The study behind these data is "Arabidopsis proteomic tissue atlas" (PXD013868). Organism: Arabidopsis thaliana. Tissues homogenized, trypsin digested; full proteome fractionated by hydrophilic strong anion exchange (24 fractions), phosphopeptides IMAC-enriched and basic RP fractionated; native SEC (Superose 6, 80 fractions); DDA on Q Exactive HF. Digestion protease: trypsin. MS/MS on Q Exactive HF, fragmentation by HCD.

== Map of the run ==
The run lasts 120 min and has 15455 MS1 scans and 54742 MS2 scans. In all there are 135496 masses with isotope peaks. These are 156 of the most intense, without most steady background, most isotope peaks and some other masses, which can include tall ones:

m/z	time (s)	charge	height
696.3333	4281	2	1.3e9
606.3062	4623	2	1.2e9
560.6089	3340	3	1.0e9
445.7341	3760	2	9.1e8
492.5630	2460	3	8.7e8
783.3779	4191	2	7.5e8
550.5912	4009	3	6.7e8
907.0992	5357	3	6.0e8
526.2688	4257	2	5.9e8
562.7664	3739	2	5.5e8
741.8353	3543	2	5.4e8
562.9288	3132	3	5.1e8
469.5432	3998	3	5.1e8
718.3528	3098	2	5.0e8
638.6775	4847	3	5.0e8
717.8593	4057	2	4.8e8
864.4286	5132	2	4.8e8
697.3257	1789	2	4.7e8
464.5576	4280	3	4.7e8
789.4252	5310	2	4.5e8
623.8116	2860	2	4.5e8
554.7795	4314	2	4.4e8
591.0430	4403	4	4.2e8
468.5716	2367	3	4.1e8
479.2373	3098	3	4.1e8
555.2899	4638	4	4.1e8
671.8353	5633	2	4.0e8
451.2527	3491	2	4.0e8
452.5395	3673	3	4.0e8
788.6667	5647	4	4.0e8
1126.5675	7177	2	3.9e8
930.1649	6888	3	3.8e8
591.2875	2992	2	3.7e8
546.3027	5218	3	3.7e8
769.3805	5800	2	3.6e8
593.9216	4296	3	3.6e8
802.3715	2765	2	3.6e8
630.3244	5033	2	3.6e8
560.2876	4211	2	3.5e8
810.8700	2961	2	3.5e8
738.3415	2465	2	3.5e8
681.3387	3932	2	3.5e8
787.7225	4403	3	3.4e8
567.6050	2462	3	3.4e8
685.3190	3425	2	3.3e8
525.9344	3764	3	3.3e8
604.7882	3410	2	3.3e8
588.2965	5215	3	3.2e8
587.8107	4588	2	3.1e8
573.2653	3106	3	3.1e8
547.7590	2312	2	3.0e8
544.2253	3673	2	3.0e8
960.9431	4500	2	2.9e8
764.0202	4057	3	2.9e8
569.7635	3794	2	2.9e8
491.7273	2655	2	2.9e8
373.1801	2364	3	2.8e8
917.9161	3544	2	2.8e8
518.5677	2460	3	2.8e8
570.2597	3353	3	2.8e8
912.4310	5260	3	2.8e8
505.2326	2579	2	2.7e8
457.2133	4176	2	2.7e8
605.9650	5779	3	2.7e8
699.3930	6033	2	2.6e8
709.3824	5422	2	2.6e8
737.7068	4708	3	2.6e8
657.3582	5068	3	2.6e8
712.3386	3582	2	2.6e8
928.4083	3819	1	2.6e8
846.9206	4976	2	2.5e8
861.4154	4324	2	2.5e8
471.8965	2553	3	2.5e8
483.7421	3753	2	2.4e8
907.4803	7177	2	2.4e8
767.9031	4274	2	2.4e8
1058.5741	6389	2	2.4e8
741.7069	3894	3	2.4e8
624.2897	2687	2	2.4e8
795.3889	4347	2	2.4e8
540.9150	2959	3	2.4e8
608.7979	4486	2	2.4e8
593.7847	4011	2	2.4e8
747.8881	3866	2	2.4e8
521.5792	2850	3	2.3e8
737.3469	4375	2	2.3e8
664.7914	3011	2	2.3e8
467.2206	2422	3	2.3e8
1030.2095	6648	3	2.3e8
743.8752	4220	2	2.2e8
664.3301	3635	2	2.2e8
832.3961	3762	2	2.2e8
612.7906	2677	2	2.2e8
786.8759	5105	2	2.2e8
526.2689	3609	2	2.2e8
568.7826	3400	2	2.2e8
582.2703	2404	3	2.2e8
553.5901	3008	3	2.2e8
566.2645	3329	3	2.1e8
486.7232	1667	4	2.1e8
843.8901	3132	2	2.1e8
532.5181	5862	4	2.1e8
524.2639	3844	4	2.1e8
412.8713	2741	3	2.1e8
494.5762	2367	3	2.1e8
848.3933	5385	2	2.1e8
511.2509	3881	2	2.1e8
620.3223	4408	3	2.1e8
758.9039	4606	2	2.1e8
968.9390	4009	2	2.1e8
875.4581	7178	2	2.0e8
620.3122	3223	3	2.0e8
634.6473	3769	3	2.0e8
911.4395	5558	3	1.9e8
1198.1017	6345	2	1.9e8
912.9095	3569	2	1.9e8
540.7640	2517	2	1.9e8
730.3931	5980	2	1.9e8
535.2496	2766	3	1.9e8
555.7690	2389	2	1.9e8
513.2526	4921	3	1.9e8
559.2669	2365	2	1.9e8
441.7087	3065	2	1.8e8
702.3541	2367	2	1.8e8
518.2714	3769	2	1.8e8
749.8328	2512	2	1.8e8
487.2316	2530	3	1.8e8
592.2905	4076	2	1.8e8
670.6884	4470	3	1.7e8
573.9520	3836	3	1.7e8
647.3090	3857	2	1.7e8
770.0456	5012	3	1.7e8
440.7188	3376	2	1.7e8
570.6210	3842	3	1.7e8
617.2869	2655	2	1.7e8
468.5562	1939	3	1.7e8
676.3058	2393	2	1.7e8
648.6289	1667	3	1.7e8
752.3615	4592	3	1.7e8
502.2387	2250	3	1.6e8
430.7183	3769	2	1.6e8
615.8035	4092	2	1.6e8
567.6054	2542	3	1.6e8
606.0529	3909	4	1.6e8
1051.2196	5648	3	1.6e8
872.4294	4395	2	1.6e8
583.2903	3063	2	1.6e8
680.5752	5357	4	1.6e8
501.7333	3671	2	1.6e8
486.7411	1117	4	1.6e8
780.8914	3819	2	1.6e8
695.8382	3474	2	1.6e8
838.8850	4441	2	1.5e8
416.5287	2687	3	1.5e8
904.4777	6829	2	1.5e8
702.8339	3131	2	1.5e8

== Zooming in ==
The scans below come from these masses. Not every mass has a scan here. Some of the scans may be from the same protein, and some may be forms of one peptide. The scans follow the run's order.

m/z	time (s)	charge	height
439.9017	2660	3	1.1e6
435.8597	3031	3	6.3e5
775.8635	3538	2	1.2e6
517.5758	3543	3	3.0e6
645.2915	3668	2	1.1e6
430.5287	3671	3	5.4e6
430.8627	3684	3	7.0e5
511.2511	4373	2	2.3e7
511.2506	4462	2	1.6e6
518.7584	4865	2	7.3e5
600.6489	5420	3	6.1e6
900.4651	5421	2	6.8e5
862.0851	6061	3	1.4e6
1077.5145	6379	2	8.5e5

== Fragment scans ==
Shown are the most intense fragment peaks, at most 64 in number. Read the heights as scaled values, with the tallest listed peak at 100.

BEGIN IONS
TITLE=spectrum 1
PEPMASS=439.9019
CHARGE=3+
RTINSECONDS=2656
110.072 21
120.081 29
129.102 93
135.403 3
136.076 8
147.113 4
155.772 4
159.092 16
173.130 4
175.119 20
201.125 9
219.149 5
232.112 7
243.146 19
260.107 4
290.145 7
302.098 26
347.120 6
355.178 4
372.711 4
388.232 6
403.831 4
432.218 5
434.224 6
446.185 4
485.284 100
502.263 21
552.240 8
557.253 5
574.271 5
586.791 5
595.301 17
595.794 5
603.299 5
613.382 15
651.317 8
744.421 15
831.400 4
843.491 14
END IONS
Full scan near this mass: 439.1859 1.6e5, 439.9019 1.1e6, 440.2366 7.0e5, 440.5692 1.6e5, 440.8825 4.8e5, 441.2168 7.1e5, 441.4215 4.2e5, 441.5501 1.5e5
Peptide matches:
1. KWC(cam)VMKPNVR, high
Annotated peaks: 159.09 -> immonium W, 175.12 -> y1, 232.11 -> internal C(cam)V-CO, 243.15 -> y4²⁺, 260.11 -> internal C(cam)V, 347.12 -> internal WC(cam), 372.71 -> y6²⁺, 388.23 -> y3, 434.22 -> prec-NH3³⁺, 446.19 -> internal WC(cam)V, 485.28 -> y4, 502.26 -> y8²⁺, 557.25 -> b4-NH3, 574.27 -> b4, 586.79 -> y9-NH3²⁺, 595.30 -> y9²⁺, 613.38 -> y5, 744.42 -> y6, 843.49 -> y7

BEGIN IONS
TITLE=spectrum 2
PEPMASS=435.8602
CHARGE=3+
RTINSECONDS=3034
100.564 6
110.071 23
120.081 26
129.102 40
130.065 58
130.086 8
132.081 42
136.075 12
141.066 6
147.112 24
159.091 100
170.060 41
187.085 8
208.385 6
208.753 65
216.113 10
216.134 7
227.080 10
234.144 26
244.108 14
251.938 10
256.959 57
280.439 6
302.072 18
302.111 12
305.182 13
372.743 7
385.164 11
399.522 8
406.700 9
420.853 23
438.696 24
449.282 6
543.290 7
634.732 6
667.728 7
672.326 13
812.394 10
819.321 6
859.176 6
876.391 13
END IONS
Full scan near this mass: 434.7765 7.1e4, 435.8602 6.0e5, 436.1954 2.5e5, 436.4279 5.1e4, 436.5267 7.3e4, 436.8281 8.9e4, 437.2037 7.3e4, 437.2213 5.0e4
Peptide matches:
1. WGWGM(ox)ETHASK, high
Annotated peaks: 110.07 -> immonium H, 129.10 -> y1-H2O, 130.09 -> y1-NH3, 147.11 -> y1, 159.09 -> immonium W, 216.11 -> a2, 216.13 -> y2-H2O, 234.14 -> y2, 244.11 -> b2, 305.18 -> y3, 406.70 -> y8-CH4SO²⁺, 438.70 -> y8²⁺, 543.29 -> y5, 672.33 -> y6, 812.39 -> y8-CH4SO, 876.39 -> y8

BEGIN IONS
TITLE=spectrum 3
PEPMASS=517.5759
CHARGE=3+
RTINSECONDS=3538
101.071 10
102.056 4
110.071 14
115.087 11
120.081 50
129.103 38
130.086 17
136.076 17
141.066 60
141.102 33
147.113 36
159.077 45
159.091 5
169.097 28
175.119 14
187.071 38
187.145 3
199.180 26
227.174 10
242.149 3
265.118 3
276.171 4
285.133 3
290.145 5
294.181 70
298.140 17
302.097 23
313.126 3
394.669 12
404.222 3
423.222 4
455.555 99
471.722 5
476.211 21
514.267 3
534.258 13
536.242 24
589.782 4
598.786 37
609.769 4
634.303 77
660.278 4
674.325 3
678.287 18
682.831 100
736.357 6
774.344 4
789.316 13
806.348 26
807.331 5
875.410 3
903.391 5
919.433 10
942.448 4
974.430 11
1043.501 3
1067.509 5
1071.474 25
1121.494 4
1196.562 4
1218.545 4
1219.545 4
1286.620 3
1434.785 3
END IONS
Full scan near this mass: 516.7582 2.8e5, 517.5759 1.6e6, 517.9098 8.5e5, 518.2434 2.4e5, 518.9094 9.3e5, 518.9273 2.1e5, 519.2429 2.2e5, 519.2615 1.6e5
Peptide matches:
1. ADPAEMERVEEFK, high
Annotated peaks: 102.06 -> immonium E, 120.08 -> immonium F, 129.10 -> y1-H2O, 130.09 -> y1-NH3, 141.10 -> internal PA-CO, 147.11 -> y1, 159.08 -> a2, 169.10 -> internal PA, 187.07 -> b2, 276.17 -> y2-H2O, 294.18 -> y2, 298.14 -> internal PAE, 404.22 -> y6²⁺, 423.22 -> y3, 455.56 -> y11³⁺, 534.26 -> y8²⁺, 589.78 -> y9-H2O²⁺, 598.79 -> y9²⁺, 634.30 -> y10²⁺, 682.83 -> y11²⁺, 1067.51 -> y8, 1196.56 -> y9

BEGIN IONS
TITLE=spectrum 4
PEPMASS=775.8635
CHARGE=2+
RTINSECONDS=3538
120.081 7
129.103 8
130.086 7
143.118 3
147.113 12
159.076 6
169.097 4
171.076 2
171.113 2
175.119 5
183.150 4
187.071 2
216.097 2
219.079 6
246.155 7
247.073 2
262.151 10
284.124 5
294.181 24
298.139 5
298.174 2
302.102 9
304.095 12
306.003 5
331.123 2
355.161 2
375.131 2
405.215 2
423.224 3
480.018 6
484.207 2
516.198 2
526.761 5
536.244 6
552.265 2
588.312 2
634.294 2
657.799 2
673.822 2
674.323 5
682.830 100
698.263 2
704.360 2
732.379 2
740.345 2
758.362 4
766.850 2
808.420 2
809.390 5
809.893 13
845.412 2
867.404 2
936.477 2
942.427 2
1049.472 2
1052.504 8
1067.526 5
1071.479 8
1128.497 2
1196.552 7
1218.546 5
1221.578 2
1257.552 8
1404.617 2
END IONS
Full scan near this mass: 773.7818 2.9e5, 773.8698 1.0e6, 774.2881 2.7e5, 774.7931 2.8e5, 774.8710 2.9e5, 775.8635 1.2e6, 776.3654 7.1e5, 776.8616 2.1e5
The same neutral mass as scan 3, at another charge and at about the same time. Shared peaks include that scan's b2, y1, y2, y3, y8, y9 and y11²⁺.
Peptide matches:
1. ADPAEMERVEEFK, high
Annotated peaks: 120.08 -> immonium F, 129.10 -> y1-H2O, 130.09 -> y1-NH3, 147.11 -> y1, 159.08 -> a2, 169.10 -> internal PA, 187.07 -> b2, 284.12 -> b3, 294.18 -> y2, 298.14 -> internal PAE, 355.16 -> b4, 405.22 -> y3-H2O, 423.22 -> y3, 484.21 -> b5, 552.27 -> y4, 673.82 -> y11-H2O²⁺, 674.32 -> y11-NH3²⁺, 682.83 -> y11²⁺, 740.35 -> y12²⁺, 766.85 -> prec-H2O²⁺, 936.48 -> y7, 1067.53 -> y8, 1128.50 -> b10, 1196.55 -> y9, 1257.55 -> b11, 1404.62 -> b12

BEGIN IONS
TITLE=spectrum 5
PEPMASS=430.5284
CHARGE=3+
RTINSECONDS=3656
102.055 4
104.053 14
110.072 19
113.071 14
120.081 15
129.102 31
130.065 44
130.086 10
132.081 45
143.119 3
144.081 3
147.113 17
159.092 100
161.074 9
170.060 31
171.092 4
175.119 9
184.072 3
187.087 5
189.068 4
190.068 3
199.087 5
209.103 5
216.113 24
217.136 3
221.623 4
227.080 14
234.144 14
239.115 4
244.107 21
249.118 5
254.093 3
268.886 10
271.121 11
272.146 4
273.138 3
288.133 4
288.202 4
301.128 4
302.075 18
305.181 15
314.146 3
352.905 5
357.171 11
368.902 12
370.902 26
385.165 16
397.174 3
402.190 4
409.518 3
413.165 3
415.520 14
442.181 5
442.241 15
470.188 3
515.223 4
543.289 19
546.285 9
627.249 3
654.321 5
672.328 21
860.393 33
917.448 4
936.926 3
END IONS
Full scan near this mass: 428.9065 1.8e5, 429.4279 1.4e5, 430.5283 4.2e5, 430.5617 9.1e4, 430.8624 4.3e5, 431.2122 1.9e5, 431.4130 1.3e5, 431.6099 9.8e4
Compared with scan 2, the neutral mass is about 16.00 Da lighter. The peaks in common include that scan's b2, y1, y2, y3, y5 and y6. Moved by the same mass: scan 2's y8 to 860.39.
Peptide matches:
1. WGWGMETHASK, high
Annotated peaks: 102.06 -> immonium E, 104.05 -> immonium M, 110.07 -> immonium H, 129.10 -> y1-H2O, 130.09 -> y1-NH3, 147.11 -> y1, 159.09 -> immonium W, 161.07 -> internal GM-CO, 189.07 -> internal GM, 209.10 -> internal HA, 216.11 -> a2, 221.62 -> y4²⁺, 234.14 -> y2, 239.12 -> internal TH, 244.11 -> b2, 272.15 -> y5²⁺, 301.13 -> internal GWG, 305.18 -> y3, 402.19 -> y7²⁺, 442.24 -> y4, 515.22 -> y9-NH3²⁺, 543.29 -> y5, 654.32 -> y6-H2O, 672.33 -> y6, 860.39 -> y8

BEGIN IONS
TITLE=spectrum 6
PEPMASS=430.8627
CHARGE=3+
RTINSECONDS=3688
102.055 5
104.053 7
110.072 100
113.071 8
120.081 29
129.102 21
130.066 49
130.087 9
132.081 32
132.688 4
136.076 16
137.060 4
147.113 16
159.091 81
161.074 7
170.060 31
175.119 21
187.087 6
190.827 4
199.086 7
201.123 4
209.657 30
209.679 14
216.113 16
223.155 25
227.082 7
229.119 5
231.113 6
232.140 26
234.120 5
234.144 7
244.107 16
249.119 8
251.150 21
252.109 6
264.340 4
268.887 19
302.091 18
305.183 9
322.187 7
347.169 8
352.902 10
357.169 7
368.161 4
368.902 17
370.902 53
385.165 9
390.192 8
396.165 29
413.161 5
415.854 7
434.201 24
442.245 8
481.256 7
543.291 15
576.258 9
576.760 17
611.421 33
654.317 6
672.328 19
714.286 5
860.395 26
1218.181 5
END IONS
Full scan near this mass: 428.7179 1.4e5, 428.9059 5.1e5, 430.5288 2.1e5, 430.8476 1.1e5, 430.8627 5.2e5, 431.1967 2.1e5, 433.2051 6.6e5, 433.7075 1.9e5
Peptide matches:
1. WGWGMETHASK via the M+1 peak, high
Annotated peaks: 102.06 -> immonium E, 104.05 -> immonium M, 110.07 -> immonium H, 129.10 -> y1-H2O, 130.09 -> y1-NH3, 147.11 -> y1, 159.09 -> immonium W, 216.11 -> a2, 234.14 -> y2, 244.11 -> b2, 305.18 -> y3, 442.25 -> y4, 543.29 -> y5, 654.32 -> y6-H2O, 672.33 -> y6, 860.40 -> y8

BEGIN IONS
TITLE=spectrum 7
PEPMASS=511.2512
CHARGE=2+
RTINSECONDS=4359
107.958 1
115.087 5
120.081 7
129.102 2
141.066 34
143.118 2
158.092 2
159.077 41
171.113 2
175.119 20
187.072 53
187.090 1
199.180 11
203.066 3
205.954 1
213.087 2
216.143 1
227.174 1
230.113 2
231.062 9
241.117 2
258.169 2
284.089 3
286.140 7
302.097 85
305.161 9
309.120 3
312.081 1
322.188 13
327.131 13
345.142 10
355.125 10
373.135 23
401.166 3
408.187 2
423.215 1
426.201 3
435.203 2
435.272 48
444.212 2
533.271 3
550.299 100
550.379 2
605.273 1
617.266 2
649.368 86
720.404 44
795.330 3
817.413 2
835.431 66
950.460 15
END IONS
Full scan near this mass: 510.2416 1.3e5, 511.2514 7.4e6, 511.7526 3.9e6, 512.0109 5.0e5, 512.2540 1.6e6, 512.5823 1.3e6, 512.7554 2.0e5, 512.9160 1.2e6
Peptide matches:
1. ADDAVDLFR, high
Annotated peaks: 120.08 -> immonium F, 143.12 -> internal AV-CO, 158.09 -> y1-NH3, 159.08 -> a2, 171.11 -> internal AV, 175.12 -> y1, 187.07 -> b2, 203.07 -> internal DD-CO, 231.06 -> internal DD, 284.09 -> b3-H2O, 286.14 -> internal DAV, 302.10 -> b3, 305.16 -> y2-NH3, 322.19 -> y2, 345.14 -> a4, 355.13 -> b4-H2O, 373.14 -> b4, 401.17 -> internal DDAV, 435.27 -> y3, 533.27 -> y4-NH3, 550.30 -> y4, 649.37 -> y5, 720.40 -> y6, 835.43 -> y7, 950.46 -> y8

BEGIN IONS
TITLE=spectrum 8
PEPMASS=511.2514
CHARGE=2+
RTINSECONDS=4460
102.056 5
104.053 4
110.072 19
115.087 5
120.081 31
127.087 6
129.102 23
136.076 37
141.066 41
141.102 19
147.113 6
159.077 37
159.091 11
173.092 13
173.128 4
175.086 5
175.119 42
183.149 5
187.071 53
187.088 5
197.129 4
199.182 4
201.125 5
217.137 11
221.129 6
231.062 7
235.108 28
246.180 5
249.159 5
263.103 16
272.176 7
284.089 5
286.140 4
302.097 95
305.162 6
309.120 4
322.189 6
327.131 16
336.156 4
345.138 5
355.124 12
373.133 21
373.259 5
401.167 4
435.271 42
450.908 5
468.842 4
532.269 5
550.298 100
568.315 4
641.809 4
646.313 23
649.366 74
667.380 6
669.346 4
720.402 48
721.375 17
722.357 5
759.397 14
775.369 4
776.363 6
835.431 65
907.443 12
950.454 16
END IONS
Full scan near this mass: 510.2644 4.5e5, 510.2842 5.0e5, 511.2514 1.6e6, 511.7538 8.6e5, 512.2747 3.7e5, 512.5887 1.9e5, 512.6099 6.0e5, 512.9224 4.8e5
Same precursor as scan 7, but 2 min later. Recurring here: scan 7's y1, y2, y3, y4, y5, y6, y7 and y8.
Peptide matches:
1. ADDAVDLFR, high
Annotated peaks: 120.08 -> immonium F, 159.08 -> a2, 175.12 -> y1, 187.07 -> b2, 231.06 -> internal DD, 284.09 -> b3-H2O, 286.14 -> internal DAV, 302.10 -> b3, 305.16 -> y2-NH3, 322.19 -> y2, 345.14 -> a4, 355.12 -> b4-H2O, 373.13 -> b4, 401.17 -> internal DDAV, 435.27 -> y3, 550.30 -> y4, 649.37 -> y5, 720.40 -> y6, 835.43 -> y7, 950.45 -> y8

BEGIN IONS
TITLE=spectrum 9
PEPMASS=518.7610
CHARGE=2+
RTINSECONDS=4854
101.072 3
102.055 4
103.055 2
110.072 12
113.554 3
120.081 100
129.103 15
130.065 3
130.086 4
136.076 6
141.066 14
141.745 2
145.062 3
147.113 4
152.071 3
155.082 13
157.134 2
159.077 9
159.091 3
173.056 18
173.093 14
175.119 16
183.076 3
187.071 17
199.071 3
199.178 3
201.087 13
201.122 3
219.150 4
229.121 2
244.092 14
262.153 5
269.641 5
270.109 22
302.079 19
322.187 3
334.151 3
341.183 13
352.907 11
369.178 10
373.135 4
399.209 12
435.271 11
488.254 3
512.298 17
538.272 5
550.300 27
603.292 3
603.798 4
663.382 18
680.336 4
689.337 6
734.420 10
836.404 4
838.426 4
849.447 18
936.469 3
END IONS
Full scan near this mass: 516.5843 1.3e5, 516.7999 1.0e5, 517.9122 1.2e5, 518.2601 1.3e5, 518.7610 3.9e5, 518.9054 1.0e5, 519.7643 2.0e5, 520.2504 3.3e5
Peptide matches:
1. ADDAIDLFR via the M+1 peak, high
Annotated peaks: 120.08 -> immonium F, 159.08 -> a2, 175.12 -> y1, 187.07 -> b2, 322.19 -> y2, 373.14 -> b4, 435.27 -> y3, 550.30 -> y4, 663.38 -> y5, 734.42 -> y6, 849.45 -> y7

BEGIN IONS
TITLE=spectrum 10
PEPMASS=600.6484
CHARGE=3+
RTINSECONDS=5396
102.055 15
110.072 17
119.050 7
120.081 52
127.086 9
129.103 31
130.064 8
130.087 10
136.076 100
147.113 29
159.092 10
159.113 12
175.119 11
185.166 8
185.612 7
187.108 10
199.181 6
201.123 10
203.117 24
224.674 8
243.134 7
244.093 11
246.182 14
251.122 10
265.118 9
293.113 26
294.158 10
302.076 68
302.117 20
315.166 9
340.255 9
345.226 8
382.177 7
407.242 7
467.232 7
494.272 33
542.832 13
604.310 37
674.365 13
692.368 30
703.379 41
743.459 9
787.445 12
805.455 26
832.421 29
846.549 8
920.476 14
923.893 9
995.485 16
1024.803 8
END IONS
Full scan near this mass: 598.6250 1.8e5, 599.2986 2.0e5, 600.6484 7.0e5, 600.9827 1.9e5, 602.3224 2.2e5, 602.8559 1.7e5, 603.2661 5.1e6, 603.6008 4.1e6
Peptide matches:
1. GVHLSPTIYEVGDWVK, high
Annotated peaks: 102.06 -> immonium E, 110.07 -> immonium H, 129.10 -> a2, 130.09 -> y1-NH3, 136.08 -> immonium Y, 147.11 -> y1, 159.09 -> immonium W, 201.12 -> internal LS, 246.18 -> y2, 265.12 -> internal YE-CO, 293.11 -> internal YE, 294.16 -> b3, 407.24 -> b4, 494.27 -> b5, 604.31 -> y5, 674.37 -> b7-H2O, 692.37 -> b7, 703.38 -> y6, 787.45 -> b8-H2O, 805.46 -> b8, 832.42 -> y7, 995.49 -> y8

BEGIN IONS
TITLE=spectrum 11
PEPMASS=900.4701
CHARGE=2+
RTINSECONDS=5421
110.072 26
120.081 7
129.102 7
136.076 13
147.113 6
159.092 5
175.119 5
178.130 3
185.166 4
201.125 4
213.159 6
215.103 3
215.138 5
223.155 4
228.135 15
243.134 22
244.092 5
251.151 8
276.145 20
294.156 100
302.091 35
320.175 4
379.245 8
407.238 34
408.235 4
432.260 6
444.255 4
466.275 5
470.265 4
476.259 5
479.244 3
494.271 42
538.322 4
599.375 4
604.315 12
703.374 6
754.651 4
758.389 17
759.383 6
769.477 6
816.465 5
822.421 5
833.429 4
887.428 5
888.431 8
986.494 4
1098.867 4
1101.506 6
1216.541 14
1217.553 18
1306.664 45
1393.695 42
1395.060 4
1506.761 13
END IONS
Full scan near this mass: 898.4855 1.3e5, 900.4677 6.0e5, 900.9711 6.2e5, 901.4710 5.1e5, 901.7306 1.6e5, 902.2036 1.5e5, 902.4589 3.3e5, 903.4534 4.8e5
The same neutral mass as scan 10, at another charge and at about the same time. The peaks in common include that scan's b3, b4, b5, y1 and y6.
Peptide matches:
1. GVHLSPTIYEVGDWVK, high
Annotated peaks: 110.07 -> immonium H, 129.10 -> a2, 136.08 -> immonium Y, 147.11 -> y1, 159.09 -> immonium W, 201.13 -> internal LS, 215.14 -> internal TI, 223.16 -> internal HL-CO, 251.15 -> internal HL, 276.15 -> b3-H2O, 294.16 -> b3, 379.25 -> a4, 407.24 -> b4, 432.26 -> y3, 466.28 -> a5, 476.26 -> b5-H2O, 494.27 -> b5, 703.37 -> y6, 822.42 -> y14²⁺, 1306.66 -> y11, 1393.70 -> y12

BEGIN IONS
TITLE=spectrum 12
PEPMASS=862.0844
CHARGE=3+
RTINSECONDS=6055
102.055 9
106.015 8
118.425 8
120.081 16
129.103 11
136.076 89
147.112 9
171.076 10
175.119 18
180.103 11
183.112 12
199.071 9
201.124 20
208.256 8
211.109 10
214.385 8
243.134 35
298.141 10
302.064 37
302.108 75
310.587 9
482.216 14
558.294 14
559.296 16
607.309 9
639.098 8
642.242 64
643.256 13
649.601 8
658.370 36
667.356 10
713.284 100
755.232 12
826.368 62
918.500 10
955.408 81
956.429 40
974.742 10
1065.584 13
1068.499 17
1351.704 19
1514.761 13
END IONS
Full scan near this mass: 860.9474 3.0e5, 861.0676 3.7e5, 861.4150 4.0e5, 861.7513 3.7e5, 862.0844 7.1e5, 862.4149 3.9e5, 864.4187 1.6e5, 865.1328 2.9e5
Peptide matches:
1. ESIAVVHSIQETGYLELAC(cam)C(cam)FR via the M+2 peak, fairly high
Annotated peaks: 102.06 -> a1, 120.08 -> immonium F, 136.08 -> immonium Y, 175.12 -> y1, 183.11 -> internal SI-H2O, 199.07 -> b2-H2O, 201.12 -> internal SI, 243.13 -> internal LE, 482.22 -> y3, 642.24 -> y4, 713.28 -> y5, 826.37 -> y6, 918.50 -> b9-H2O, 955.41 -> y7, 1068.50 -> y8, 1514.76 -> b14

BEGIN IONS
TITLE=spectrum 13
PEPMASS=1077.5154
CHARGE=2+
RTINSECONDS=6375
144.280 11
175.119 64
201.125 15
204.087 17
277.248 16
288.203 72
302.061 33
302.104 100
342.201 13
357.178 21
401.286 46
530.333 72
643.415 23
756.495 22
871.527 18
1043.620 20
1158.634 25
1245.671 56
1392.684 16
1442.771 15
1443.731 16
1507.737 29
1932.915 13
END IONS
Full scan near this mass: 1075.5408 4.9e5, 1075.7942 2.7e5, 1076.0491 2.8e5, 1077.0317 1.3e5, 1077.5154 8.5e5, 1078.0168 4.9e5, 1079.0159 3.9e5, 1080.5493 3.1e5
Peptide matches:
1. SLSSSGQDM(ox)SDTADLLEIIR, high
Annotated peaks: 175.12 -> y1, 201.13 -> b2, 288.20 -> y2, 342.20 -> internal DLL, 357.18 -> b4-H2O, 401.29 -> y3, 530.33 -> y4, 643.42 -> y5, 756.50 -> y6, 871.53 -> y7, 1043.62 -> y9, 1158.63 -> y10, 1245.67 -> y11, 1392.68 -> y12, 1443.73 -> y13-CH4SO, 1507.74 -> y13

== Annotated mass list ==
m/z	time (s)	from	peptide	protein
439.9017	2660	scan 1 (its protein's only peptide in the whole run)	KWC(cam)VMKPNVR	At5g58090 (rests on one peptide)
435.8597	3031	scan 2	WGWGM(ox)ETHASK	KEG
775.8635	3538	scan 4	ADPAEMERVEEFK	KEG
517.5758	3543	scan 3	ADPAEMERVEEFK	KEG
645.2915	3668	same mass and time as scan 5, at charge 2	WGWGMETHASK	KEG
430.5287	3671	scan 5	WGWGMETHASK	KEG
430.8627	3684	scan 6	WGWGMETHASK via the M+1 peak	KEG
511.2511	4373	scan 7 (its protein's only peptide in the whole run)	ADDAVDLFR	At1g12775 (rests on one peptide)
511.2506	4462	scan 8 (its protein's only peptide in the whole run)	ADDAVDLFR	At1g12775 (rests on one peptide)
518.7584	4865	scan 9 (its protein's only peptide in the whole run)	ADDAIDLFR via the M+1 peak	a variant or close relative of At1g12775 (rests on one peptide)
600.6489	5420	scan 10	GVHLSPTIYEVGDWVK	KEG
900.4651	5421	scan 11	GVHLSPTIYEVGDWVK	KEG
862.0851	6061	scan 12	ESIAVVHSIQETGYLELAC(cam)C(cam)FR via the M+2 peak	KEG
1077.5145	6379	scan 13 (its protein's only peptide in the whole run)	SLSSSGQDM(ox)SDTADLLEIIR	Neurochondrin family protein (A0A654FUU3) (rests on one peptide)

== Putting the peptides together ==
- Scans 2, 3, 4, 5, 6, 10, 11 and 12: 4 peptides of E3 ubiquitin-protein ligase KEG (KEG, Q9FY48). These scans cover residues 858-873, 979-991, 1268-1289 and 1577-1587 of its 1625 residues.
- Scans 7, 8 and 9: 2 peptides of Pentatricopeptide repeat-containing protein At1g12775, mitochondrial (At1g12775, Q9LPX2) or of its close relatives.